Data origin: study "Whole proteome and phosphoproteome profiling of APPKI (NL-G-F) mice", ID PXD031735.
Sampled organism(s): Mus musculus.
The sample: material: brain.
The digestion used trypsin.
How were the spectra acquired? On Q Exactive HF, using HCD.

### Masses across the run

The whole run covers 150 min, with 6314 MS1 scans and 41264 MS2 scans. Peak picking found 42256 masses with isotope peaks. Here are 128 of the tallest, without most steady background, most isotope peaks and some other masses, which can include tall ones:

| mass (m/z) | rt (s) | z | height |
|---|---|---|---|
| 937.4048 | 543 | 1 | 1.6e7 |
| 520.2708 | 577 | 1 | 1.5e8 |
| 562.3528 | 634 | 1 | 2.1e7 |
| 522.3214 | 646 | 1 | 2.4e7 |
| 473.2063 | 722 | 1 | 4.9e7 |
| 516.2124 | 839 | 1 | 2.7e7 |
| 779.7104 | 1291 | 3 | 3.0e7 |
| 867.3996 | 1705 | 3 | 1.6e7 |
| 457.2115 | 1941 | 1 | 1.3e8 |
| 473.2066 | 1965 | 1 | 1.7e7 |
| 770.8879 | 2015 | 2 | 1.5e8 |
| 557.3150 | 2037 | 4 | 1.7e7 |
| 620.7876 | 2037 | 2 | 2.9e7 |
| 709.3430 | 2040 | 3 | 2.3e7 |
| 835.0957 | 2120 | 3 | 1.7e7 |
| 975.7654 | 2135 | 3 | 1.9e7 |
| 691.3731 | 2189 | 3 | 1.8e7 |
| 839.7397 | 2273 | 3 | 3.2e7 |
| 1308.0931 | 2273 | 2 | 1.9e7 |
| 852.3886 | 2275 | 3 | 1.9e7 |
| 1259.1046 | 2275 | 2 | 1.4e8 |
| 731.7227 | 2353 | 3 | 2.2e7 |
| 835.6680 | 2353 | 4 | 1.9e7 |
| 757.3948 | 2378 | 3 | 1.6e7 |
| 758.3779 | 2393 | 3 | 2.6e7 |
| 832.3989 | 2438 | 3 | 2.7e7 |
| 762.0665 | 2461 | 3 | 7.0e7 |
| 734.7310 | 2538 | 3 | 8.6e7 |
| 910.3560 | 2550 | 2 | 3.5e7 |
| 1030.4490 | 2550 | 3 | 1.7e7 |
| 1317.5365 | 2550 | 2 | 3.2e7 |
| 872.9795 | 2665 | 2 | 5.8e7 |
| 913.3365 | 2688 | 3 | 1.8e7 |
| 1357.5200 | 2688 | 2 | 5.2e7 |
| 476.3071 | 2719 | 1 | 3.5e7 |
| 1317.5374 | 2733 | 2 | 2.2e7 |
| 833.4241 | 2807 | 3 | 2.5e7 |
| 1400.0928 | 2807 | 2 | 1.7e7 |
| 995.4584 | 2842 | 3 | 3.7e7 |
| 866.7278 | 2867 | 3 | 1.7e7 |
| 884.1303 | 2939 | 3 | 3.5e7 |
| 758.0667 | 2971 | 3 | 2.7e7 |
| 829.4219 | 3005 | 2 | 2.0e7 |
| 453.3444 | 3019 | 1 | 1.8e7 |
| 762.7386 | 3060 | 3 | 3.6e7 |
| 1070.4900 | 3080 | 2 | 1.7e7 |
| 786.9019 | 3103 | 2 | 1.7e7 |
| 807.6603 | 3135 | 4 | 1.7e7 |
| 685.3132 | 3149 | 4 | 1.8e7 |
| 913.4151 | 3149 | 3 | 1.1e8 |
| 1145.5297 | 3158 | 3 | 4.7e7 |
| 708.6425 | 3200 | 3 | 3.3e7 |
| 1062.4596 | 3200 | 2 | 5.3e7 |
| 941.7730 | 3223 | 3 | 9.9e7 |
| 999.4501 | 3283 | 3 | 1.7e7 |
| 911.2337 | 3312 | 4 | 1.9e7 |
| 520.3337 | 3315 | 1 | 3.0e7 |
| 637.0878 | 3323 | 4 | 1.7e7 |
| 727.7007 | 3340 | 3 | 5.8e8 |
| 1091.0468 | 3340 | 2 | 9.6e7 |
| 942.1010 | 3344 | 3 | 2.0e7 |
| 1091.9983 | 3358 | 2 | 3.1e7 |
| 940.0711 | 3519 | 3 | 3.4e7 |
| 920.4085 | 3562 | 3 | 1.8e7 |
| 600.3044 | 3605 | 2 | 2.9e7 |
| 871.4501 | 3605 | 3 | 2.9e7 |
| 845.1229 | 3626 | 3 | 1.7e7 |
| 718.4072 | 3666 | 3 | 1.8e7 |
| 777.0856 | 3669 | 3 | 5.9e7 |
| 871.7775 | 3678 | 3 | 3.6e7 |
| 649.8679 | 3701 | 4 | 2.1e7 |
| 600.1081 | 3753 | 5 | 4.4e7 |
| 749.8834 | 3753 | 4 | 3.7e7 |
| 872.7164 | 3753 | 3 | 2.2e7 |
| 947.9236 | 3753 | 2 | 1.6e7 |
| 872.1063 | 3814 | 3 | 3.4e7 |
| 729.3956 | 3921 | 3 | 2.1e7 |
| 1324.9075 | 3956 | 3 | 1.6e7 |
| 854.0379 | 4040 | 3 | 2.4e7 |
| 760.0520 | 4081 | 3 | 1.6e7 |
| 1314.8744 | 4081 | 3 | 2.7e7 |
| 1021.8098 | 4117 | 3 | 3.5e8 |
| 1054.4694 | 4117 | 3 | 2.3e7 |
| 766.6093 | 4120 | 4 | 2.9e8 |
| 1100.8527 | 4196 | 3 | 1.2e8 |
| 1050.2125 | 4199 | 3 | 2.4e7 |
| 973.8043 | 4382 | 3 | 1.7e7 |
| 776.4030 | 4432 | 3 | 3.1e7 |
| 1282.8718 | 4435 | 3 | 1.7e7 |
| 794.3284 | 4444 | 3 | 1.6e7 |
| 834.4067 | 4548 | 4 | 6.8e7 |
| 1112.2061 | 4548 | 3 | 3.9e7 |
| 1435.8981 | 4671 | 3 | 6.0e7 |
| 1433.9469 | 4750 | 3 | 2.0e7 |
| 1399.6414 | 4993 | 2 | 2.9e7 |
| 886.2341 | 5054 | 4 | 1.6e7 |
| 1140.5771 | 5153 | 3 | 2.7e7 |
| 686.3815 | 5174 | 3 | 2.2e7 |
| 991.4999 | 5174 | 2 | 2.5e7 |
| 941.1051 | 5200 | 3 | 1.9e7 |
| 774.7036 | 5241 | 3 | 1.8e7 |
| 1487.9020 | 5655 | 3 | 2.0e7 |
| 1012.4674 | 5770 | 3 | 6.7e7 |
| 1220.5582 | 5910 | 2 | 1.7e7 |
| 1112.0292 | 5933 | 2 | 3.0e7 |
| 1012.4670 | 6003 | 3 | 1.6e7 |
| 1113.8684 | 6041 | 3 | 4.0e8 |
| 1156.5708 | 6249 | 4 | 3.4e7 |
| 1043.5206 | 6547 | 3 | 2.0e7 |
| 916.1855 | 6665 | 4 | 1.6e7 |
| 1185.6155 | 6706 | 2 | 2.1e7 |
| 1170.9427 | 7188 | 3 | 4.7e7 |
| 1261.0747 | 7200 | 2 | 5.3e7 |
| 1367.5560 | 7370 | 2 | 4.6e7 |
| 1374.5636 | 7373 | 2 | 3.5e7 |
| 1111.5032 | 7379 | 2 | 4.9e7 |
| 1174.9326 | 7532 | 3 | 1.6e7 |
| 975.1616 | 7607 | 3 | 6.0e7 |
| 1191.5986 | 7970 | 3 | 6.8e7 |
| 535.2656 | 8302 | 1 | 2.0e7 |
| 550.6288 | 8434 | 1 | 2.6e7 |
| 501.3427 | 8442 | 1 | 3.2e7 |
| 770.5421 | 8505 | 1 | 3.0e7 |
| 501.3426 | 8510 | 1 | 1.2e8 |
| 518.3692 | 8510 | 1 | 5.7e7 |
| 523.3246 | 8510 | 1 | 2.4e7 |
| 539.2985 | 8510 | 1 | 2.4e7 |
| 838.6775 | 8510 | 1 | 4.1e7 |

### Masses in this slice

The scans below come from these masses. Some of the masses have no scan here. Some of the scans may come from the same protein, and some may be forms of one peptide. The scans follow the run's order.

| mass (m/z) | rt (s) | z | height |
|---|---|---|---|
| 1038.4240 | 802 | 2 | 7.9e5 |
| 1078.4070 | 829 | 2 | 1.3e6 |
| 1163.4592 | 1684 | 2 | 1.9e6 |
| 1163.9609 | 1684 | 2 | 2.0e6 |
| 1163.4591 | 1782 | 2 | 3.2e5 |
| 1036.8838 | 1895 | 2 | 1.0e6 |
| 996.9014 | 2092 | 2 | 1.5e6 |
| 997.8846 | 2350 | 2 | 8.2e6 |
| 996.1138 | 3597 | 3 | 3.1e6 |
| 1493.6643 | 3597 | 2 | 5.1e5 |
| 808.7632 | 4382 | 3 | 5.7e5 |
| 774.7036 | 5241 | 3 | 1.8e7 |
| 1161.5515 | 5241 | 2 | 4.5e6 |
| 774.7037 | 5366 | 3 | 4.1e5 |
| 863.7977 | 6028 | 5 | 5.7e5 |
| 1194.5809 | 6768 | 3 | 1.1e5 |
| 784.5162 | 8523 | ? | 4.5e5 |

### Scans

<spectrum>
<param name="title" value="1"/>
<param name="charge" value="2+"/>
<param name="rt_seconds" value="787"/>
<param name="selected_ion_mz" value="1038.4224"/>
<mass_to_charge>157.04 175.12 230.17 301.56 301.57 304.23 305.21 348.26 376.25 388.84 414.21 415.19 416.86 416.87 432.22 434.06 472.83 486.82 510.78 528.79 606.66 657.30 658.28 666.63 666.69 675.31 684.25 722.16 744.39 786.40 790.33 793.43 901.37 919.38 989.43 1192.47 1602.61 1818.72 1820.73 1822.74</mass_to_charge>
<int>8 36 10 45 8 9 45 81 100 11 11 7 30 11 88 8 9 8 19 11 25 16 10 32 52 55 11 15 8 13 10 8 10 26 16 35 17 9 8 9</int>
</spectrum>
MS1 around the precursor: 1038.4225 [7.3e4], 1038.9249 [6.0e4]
Shortlist:
1) [TMTpro]-APES[Phospho]DTGDEDQDQER | confident
Assigned peaks: y1 = 175.12, whole tag = 305.21, a1 = 348.26, b1 = 376.25, y3-H2O = 414.21, y3-NH3 = 415.19, y3 = 432.22, y5-H2O = 657.30, y5-NH3 = 658.28, y5 = 675.31, b5-H3PO4 = 786.40, y6 = 790.33, y7-H2O = 901.37, y7 = 919.38, p-H3PO4 2+ = 989.43, y10 = 1192.47, y14-H3PO4 = 1602.61

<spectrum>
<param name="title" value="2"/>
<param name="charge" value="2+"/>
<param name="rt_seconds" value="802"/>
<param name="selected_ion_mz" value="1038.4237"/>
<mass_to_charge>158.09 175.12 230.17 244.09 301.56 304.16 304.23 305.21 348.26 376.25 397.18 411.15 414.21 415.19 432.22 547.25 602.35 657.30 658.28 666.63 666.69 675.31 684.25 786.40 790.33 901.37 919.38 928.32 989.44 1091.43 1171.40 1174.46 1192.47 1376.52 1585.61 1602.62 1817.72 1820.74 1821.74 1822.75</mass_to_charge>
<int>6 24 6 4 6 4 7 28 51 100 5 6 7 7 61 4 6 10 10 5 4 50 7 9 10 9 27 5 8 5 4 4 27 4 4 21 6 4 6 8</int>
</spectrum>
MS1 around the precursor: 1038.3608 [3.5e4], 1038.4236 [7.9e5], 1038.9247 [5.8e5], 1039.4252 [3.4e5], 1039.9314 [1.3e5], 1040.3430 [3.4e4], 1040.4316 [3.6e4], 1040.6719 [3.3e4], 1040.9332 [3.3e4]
The same precursor as scan 1 and at about the same time. The peaks in common include that scan's b1, y1, y3, y5, y6, y7 and y10.
Shortlist:
1) [TMTpro]-APES[Phospho]DTGDEDQDQER | confident
Assigned peaks: y1-NH3 = 158.09, y1 = 175.12, internal DQ = 244.09, y2 = 304.16, whole tag = 305.21, a1 = 348.26, b1 = 376.25, y3-H2O = 414.21, y3-NH3 = 415.19, y3 = 432.22, y4 = 547.25, b3 = 602.35, y5-H2O = 657.30, y5-NH3 = 658.28, y5 = 675.31, b5-H3PO4 = 786.40, y6 = 790.33, y7-H2O = 901.37, y7 = 919.38, p-H3PO4 2+ = 989.44, y9 = 1091.43, y10-H2O = 1174.46, y10 = 1192.47, y12-H3PO4 = 1376.52, y14-H3PO4 = 1602.62

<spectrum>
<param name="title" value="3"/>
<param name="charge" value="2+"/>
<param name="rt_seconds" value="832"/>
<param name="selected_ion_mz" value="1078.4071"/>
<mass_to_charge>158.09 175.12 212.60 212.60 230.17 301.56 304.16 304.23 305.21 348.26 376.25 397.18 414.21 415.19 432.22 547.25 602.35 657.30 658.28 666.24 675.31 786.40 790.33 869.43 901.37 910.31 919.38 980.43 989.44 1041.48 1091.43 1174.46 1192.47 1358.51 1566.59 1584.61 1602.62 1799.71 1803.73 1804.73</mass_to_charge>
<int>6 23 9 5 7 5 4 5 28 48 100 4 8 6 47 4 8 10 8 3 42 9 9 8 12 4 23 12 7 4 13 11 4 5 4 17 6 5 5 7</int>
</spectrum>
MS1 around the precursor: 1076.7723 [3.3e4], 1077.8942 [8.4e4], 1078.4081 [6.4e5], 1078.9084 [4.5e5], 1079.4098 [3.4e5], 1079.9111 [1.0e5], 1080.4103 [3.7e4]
Relative to scan 2, the neutral mass is about 79.97 Da heavier. Recurring here: that scan's y1, y2, y3, y4, y5, y6, y7 and y9.
Shortlist:
1) [TMTpro]-APES[Phospho]DT[Phospho]GDEDQDQER | confident
Assigned peaks: y1-NH3 = 158.09, y1 = 175.12, y2 = 304.16, whole tag = 305.21, a1 = 348.26, b1 = 376.25, y3-H2O = 414.21, y3-NH3 = 415.19, y3 = 432.22, y4 = 547.25, b3 = 602.35, y5-H2O = 657.30, y5-NH3 = 658.28, y5 = 675.31, b5-H3PO4 = 786.40, y6 = 790.33, y7-H2O = 901.37, y7 = 919.38, y9 = 1091.43, y10-H3PO4 = 1174.46

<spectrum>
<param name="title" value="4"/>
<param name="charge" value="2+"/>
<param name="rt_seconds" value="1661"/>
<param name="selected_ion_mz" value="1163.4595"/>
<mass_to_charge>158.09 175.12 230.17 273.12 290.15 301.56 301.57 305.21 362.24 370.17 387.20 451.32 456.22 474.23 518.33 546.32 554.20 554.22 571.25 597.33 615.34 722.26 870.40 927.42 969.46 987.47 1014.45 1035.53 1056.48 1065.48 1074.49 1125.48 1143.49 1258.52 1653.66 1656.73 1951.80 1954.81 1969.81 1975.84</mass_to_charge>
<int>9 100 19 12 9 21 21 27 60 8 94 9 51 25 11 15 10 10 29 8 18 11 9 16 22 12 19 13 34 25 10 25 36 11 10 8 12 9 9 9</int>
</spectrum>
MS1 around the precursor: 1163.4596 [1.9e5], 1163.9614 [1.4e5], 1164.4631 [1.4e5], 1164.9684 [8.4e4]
Shortlist:
1) [TMTpro]-GPSS[Phospho]QEDESGGLEDS[Phospho]PDR | confident
Assigned peaks: y1-NH3 = 158.09, y1 = 175.12, y2-NH3 = 273.12, y2 = 290.15, whole tag = 305.21, b1 = 362.24, y3-NH3 = 370.17, y3 = 387.20, y4-H3PO4 = 456.22, a3 = 518.33, b3 = 546.32, y4 = 554.20, y5-H3PO4 = 571.25, b4-H3PO4 = 615.34, y8-H3PO4 = 870.40, y9-H3PO4 = 927.42, b7-H3PO4 = 987.47, y10-H3PO4 = 1014.45, y11-H3PO4 = 1143.49, y12-H3PO4 = 1258.52

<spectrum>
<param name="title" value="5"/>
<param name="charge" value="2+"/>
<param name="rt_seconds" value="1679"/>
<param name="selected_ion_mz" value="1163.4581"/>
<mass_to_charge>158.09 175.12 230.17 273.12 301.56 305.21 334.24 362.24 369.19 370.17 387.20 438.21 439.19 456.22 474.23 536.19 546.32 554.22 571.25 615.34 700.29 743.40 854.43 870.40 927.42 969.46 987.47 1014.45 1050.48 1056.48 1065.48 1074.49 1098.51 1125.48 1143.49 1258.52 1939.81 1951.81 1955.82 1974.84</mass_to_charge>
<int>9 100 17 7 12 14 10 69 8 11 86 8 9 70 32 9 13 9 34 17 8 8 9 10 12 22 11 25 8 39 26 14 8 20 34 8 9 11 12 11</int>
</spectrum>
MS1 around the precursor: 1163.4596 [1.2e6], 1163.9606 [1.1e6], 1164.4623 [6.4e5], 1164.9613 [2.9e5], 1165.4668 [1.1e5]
The same precursor as scan 4 and at about the same time. The peaks in common include that scan's b1, b3, y1 and y3.
Shortlist:
1) [TMTpro]-GPSS[Phospho]QEDESGGLEDS[Phospho]PDR | confident
Assigned peaks: y1-NH3 = 158.09, y1 = 175.12, y2-NH3 = 273.12, whole tag = 305.21, a1 = 334.24, b1 = 362.24, y3-H2O = 369.19, y3-NH3 = 370.17, y3 = 387.20, y4-H3PO4 = 456.22, y4-H2O = 536.19, b3 = 546.32, y5-H3PO4 = 571.25, b4-H3PO4 = 615.34, y6-H3PO4 = 700.29, b5-H3PO4 = 743.40, y8-H3PO4 = 870.40, y9-H3PO4 = 927.42, b7-H3PO4 = 987.47, y10-H3PO4 = 1014.45, y11-H3PO4 = 1143.49, y12-H3PO4 = 1258.52

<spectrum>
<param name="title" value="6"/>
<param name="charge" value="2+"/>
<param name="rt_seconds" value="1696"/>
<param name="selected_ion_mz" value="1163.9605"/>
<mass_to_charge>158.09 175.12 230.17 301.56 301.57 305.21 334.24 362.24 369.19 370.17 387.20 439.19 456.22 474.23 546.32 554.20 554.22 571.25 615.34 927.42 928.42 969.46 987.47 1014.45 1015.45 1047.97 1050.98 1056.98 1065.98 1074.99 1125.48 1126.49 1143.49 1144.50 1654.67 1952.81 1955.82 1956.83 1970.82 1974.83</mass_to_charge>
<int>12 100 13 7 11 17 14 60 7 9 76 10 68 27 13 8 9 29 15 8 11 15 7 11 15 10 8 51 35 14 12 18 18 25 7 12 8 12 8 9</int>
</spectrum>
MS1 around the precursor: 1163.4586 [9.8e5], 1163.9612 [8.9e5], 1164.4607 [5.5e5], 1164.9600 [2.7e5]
Shortlist:
1) [TMTpro]-GPSS[Phospho]QEDESGGLEDS[Phospho]PDR as its M+1 isotope | confident
Assigned peaks: y1-NH3 = 158.09, y1 = 175.12, whole tag = 305.21, a1 = 334.24, b1 = 362.24, y3-H2O = 369.19, y3-NH3 = 370.17, y3 = 387.20, y4-H3PO4 = 456.22, b3 = 546.32, y4 = 554.20, y5-H3PO4 = 571.25, b4-H3PO4 = 615.34, y9-H3PO4 = 927.42, y9-H3PO4 iso1 = 928.42, b7-H3PO4 = 987.47, y10-H3PO4 = 1014.45, y10-H3PO4 iso1 = 1015.45, y11-H3PO4 = 1143.49, y11-H3PO4 iso1 = 1144.50

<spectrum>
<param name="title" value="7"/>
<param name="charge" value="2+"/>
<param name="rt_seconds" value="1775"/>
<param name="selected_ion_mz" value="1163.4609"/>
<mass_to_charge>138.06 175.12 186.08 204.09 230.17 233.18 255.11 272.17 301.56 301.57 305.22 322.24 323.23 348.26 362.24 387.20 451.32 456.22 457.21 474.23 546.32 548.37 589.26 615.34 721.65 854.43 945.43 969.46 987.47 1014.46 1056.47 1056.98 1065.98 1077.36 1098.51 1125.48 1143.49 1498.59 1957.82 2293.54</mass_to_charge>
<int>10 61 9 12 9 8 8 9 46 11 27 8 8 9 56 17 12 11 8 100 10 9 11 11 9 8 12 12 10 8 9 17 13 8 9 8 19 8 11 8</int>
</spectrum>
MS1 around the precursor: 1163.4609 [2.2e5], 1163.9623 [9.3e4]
Same precursor as scan 4, but 2 min later. A modification may sit on another residue here, which would move the fragments between the two sites. The peaks in common include that scan's b1, b3, y1 and y3.
Shortlist:
1) [TMTpro]-GPSS[Phospho]QEDES[Phospho]GGLEDSPDR | fairly confident
Assigned peaks: y1 = 175.12, whole tag = 305.22, b1 = 362.24, y3 = 387.20, y4-H2O = 456.22, y4-NH3 = 457.21, y4 = 474.23, b3 = 546.32, y5 = 589.26, b4-H3PO4 = 615.34, y9 = 945.43, b7-H3PO4 = 987.47, y10-H3PO4 = 1014.46, y11-H3PO4 = 1143.49

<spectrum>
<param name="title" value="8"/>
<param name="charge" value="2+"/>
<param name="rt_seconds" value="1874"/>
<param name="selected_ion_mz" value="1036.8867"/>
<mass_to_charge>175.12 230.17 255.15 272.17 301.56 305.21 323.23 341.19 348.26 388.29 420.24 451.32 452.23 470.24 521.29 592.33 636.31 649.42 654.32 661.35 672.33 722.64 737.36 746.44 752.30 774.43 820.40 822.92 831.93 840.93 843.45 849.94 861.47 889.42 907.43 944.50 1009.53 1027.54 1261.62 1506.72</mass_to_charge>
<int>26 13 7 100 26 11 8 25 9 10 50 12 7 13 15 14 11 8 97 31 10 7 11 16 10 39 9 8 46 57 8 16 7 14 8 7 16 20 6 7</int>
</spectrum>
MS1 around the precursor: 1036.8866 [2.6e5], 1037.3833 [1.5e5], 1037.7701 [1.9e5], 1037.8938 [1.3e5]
Shortlist:
1) [TMTpro]-DTAS[Phospho]LST[Phospho]T[Phospho]PSES[Phospho]PR | leaning
2) [TMTpro]-DTASLS[Phospho]T[Phospho]T[Phospho]PSES[Phospho]PR | doubtful
3) [TMTpro]-DTAS[Phospho]LS[Phospho]TT[Phospho]PSES[Phospho]PR | doubtful
Assigned peaks (top candidate): y1 = 175.12, y2-NH3 = 255.15, y2 = 272.17, whole tag = 305.21, y3-H3PO4 = 341.19, b1 = 420.24, y4-H3PO4 = 470.24, b2 = 521.29, b3 = 592.33, y6-H3PO4 = 654.32, b4-H3PO4 = 661.35, y6 = 752.30, b5-H3PO4 = 774.43, b6-H3PO4 = 861.47

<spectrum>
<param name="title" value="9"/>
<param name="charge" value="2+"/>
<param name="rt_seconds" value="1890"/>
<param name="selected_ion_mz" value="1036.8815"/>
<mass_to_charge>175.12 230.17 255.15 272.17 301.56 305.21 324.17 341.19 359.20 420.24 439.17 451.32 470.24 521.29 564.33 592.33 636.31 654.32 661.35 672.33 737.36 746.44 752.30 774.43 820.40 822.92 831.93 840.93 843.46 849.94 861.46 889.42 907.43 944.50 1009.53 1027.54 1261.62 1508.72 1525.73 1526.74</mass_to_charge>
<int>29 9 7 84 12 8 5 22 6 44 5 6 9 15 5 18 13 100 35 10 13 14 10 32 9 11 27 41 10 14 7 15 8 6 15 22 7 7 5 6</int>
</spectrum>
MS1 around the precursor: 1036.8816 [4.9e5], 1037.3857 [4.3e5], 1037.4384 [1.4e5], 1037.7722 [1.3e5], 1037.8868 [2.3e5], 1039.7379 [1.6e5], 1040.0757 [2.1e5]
Shortlist:
1) [TMTpro]-DTAS[Phospho]LST[Phospho]T[Phospho]PSES[Phospho]PR | leaning
2) [TMTpro]-DTASLS[Phospho]T[Phospho]T[Phospho]PSES[Phospho]PR | doubtful
3) [TMTpro]-DTAS[Phospho]LS[Phospho]TT[Phospho]PSES[Phospho]PR | doubtful
Assigned peaks (top candidate): y1 = 175.12, y2-NH3 = 255.15, y2 = 272.17, whole tag = 305.21, y3-H3PO4 = 341.19, b1 = 420.24, y3 = 439.17, y4-H3PO4 = 470.24, b2 = 521.29, a3 = 564.33, b3 = 592.33, y6-H3PO4 = 654.32, b4-H3PO4 = 661.35, y6 = 752.30, b5-H3PO4 = 774.43, b6-H3PO4 = 861.46

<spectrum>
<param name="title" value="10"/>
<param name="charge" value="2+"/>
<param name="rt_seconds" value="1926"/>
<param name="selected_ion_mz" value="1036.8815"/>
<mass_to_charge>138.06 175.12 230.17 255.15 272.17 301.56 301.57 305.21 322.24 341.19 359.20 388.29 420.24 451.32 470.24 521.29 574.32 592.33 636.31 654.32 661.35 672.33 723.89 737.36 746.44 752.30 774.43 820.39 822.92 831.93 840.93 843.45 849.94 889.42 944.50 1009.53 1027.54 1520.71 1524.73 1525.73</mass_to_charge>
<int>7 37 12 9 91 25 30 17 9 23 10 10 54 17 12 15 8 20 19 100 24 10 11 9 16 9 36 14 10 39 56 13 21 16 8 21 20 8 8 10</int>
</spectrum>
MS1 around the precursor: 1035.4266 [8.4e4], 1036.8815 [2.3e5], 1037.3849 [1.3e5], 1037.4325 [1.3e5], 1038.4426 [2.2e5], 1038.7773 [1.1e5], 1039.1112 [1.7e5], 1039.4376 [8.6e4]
Shortlist:
1) [TMTpro]-DTAS[Phospho]LST[Phospho]T[Phospho]PSES[Phospho]PR | tentative
2) [TMTpro]-DTAS[Phospho]LS[Phospho]TT[Phospho]PSES[Phospho]PR | doubtful
3) [TMTpro]-DTAS[Phospho]LS[Phospho]T[Phospho]TPSES[Phospho]PR | doubtful
4) [TMTpro]-DTAS[Phospho]LST[Phospho]T[Phospho]PS[Phospho]ESPR | doubtful
Assigned peaks (top candidate): y1 = 175.12, y2-NH3 = 255.15, y2 = 272.17, whole tag = 305.21, y3-H3PO4 = 341.19, b1 = 420.24, y4-H3PO4 = 470.24, b2 = 521.29, b3-H2O = 574.32, b3 = 592.33, y6-H3PO4 = 654.32, b4-H3PO4 = 661.35, y6 = 752.30, b5-H3PO4 = 774.43

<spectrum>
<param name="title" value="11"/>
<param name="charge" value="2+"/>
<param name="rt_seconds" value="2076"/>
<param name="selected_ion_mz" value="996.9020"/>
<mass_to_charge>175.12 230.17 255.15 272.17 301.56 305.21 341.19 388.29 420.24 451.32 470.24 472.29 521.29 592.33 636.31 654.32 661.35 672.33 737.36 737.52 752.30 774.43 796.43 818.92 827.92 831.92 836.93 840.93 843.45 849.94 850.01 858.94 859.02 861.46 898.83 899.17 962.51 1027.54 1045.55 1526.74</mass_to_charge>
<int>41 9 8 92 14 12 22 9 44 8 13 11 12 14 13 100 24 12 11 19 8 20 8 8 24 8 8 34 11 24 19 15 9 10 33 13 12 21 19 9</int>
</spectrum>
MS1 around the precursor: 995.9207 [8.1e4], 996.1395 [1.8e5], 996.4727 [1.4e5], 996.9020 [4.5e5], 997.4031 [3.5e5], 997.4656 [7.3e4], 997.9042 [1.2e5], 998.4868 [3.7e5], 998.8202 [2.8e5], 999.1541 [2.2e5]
Shortlist:
1) [TMTpro]-DTAS[Phospho]LSTT[Phospho]PSES[Phospho]PR | leaning
2) [TMTpro]-DTASLS[Phospho]TT[Phospho]PSES[Phospho]PR | doubtful
Assigned peaks (top candidate): y1 = 175.12, y2-NH3 = 255.15, y2 = 272.17, whole tag = 305.21, y3-H3PO4 = 341.19, b1 = 420.24, y4-H3PO4 = 470.24, b2 = 521.29, b3 = 592.33, y6-H3PO4 = 654.32, b4-H3PO4 = 661.35, y6 = 752.30, b5-H3PO4 = 774.43, b6-H3PO4 = 861.46, b7-H3PO4 = 962.51

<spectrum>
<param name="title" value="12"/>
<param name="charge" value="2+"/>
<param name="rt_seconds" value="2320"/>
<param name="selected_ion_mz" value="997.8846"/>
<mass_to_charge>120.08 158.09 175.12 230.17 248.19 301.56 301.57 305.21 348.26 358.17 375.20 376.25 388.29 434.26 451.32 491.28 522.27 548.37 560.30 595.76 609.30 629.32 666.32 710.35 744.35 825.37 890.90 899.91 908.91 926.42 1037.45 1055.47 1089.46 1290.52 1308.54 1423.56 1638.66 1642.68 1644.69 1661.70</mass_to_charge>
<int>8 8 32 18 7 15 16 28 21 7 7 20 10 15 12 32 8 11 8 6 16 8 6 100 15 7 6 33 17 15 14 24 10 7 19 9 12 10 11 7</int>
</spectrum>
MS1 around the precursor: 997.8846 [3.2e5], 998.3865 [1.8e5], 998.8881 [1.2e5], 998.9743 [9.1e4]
Shortlist:
1) [TMTpro]-ADS[Phospho]S[Phospho]DETDTSFAER | confident
Assigned peaks: imm F = 120.08, y1-NH3 = 158.09, y1 = 175.12, whole tag = 305.21, a1 = 348.26, y3-NH3 = 358.17, y3 = 375.20, b1 = 376.25, b2 = 491.28, y4 = 522.27, b3-H3PO4 = 560.30, y5 = 609.30, y6 = 710.35, y7 = 825.37, y8 = 926.42, y9-H2O = 1037.45, y9 = 1055.47

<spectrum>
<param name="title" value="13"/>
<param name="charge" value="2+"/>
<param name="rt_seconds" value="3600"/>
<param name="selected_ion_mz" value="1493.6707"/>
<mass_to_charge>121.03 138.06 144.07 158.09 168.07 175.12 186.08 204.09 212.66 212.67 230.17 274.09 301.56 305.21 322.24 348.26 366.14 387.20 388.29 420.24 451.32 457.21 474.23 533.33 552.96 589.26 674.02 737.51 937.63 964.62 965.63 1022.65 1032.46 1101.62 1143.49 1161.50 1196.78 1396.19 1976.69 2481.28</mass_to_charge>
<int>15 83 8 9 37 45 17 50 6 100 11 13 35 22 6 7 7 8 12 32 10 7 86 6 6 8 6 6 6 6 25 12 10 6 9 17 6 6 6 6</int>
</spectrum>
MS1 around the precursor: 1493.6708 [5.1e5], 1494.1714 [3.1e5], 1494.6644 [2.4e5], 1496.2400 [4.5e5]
Against scan 7, the neutral mass is about 660.42 Da heavier. The peaks in common include scan 7's y1, y3, y4 and y5. Moved by the same mass: that scan's b1 to 1022.65 (b4 here).
Shortlist:
1) [TMTpro]-DLK[TMTpro]GPS[Phospho]S[Phospho]QEDESGGLEDSPDR | confident
Assigned peaks: y1-NH3 = 158.09, y1 = 175.12, whole tag = 305.21, y3 = 387.20, b1 = 420.24, y4-NH3 = 457.21, y4 = 474.23, b2 = 533.33, y5 = 589.26, a3 = 937.63, b3 = 965.63, b4 = 1022.65, y10 = 1032.46, y11-H2O = 1143.49, y11 = 1161.50

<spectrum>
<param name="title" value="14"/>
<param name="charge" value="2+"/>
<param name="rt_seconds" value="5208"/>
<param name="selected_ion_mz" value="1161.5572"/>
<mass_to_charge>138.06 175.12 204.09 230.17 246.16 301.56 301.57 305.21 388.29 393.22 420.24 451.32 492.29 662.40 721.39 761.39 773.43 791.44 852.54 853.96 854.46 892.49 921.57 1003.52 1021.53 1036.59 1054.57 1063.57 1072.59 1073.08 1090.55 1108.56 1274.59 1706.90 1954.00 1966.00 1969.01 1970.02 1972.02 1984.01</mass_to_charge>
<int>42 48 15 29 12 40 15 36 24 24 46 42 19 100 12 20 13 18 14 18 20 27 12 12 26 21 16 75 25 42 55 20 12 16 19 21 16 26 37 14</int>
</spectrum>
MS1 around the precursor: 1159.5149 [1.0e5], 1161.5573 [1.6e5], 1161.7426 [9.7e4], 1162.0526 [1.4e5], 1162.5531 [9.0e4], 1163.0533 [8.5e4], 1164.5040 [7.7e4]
Shortlist:
1) [TMTpro]-DK[TMTpro]S[Phospho]DS[Phospho]ETEGLVFAR | fairly confident
Assigned peaks: y1 = 175.12, y2 = 246.16, whole tag = 305.21, y3 = 393.22, b1 = 420.24, y4 = 492.29, y6 = 662.40, y7-H2O = 773.43, y7 = 791.44, b2 = 852.54, y8 = 892.49, b3-H3PO4 = 921.57, y9-H2O = 1003.52, y9 = 1021.53, b4-H3PO4 = 1036.59, y10-H3PO4 = 1090.55

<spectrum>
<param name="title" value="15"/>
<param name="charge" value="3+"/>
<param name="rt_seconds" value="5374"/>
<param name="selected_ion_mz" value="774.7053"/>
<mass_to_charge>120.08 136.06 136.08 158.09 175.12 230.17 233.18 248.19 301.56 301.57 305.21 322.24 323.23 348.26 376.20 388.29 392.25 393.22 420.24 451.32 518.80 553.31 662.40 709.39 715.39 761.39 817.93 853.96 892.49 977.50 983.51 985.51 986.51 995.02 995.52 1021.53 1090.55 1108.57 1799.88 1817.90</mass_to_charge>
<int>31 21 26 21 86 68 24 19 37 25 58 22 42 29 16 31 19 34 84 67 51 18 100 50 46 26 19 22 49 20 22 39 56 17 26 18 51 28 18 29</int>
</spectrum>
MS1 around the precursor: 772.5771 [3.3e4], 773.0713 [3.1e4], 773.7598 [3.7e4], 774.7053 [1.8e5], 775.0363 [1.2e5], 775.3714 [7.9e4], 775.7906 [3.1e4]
The same neutral mass as scan 14, at another charge, but 3 min later. The peaks in common include that scan's b1, y1, y3, y6, y8 and y9.
Shortlist:
1) [TMTpro]-DK[TMTpro]S[Phospho]DS[Phospho]ETEGLVFAR | confident
Assigned peaks: imm F = 120.08, y1-NH3 = 158.09, y1 = 175.12, whole tag = 305.21, y3-NH3 = 376.20, a1 = 392.25, y3 = 393.22, b1 = 420.24, b4-H3PO4 2+ = 518.80, y6 = 662.40, y8 = 892.49, y9 = 1021.53, y10-H3PO4 = 1090.55

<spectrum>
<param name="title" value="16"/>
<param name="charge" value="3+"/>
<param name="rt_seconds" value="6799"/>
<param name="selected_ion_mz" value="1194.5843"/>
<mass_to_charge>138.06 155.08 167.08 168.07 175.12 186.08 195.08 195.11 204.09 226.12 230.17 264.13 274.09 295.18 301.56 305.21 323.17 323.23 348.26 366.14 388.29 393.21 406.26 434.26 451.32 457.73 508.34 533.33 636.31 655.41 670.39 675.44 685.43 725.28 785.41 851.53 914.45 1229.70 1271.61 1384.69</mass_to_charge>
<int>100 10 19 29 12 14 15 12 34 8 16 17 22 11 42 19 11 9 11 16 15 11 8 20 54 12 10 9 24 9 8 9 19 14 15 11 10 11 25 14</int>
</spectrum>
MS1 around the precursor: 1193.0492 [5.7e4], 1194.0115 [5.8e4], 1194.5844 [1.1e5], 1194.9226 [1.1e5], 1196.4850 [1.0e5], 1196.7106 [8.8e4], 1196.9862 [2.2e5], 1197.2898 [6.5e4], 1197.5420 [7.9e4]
Shortlist:
1) [TMTpro]-EVHDELEDLPS[Phospho]PPPPLSPPPTTS[Phospho]PHK[TMTpro] | doubtful
2) [TMTpro]-EVHDELEDLPSPPPPLS[Phospho]PPPTTS[Phospho]PHK[TMTpro] | doubtful
3) [TMTpro]-EVHDELEDLPS[Phospho]PPPPLS[Phospho]PPPTTSPHK[TMTpro] | doubtful
4) [TMTpro]-EVHDELEDLPSPPPPLSPPPTT[Phospho]S[Phospho]PHK[TMTpro] | doubtful
Assigned peaks (top candidate): whole tag = 305.21, b4 2+ = 393.21, a1 = 406.26, b1 = 434.26, y1 = 451.32, b5 2+ = 457.73, b2 = 533.33, b8 2+ = 636.31, b3 = 670.39, y3 = 685.43, b4 = 785.41, b5 = 914.45, b8 = 1271.61, b9 = 1384.69

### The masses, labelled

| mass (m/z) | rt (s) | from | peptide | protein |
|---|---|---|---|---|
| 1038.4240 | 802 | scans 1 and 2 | [TMTpro]-APES[Phospho]DTGDEDQDQER | Epb41l1 |
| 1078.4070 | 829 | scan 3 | [TMTpro]-APES[Phospho]DT[Phospho]GDEDQDQER | Epb41l1 |
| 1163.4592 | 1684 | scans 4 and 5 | [TMTpro]-GPSS[Phospho]QEDESGGLEDS[Phospho]PDR | Epb41l1 |
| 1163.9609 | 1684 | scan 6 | [TMTpro]-GPSS[Phospho]QEDESGGLEDS[Phospho]PDR as its M+1 isotope | Epb41l1 |
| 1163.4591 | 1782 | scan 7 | [TMTpro]-GPSS[Phospho]QEDES[Phospho]GGLEDSPDR | Epb41l1 |
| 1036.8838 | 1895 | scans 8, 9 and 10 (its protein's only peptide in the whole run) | [TMTpro]-DTAS[Phospho]LST[Phospho]T[Phospho]PSES[Phospho]PR (site uncertain) | Gphn (rests on one peptide) |
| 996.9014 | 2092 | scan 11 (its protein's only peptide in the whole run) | [TMTpro]-DTAS[Phospho]LSTT[Phospho]PSES[Phospho]PR (site uncertain) | Gphn (rests on one peptide) |
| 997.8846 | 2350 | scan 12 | [TMTpro]-ADS[Phospho]S[Phospho]DETDTSFAER | Epb41l1 |
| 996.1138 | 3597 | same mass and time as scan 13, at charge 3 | [TMTpro]-DLK[TMTpro]GPS[Phospho]S[Phospho]QEDESGGLEDSPDR | Epb41l1 |
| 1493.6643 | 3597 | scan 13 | [TMTpro]-DLK[TMTpro]GPS[Phospho]S[Phospho]QEDESGGLEDSPDR | Epb41l1 |
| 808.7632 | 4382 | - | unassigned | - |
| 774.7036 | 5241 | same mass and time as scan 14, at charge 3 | [TMTpro]-DK[TMTpro]S[Phospho]DS[Phospho]ETEGLVFAR | Epb41l1 |
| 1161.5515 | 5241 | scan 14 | [TMTpro]-DK[TMTpro]S[Phospho]DS[Phospho]ETEGLVFAR | Epb41l1 |
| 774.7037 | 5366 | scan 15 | [TMTpro]-DK[TMTpro]S[Phospho]DS[Phospho]ETEGLVFAR | Epb41l1 |
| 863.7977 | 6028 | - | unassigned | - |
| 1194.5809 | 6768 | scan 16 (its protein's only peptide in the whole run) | [TMTpro]-EVHDELEDLPS[Phospho]PPPPLSPPPTTS[Phospho]PHK[TMTpro] (only a guess) | Gphn, if the peptide is right (rests on one peptide) |
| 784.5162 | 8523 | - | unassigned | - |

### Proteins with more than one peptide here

- Scans 1, 2, 3, 4, 5, 6, 7, 12, 13, 14 and 15: 5 peptides of Erythrocyte membrane protein band 4.1 like 1 (Epb41l1, E9PV14). These scans cover residues 735-748, 1252-1266 and 1323-1357 of its 1556 residues.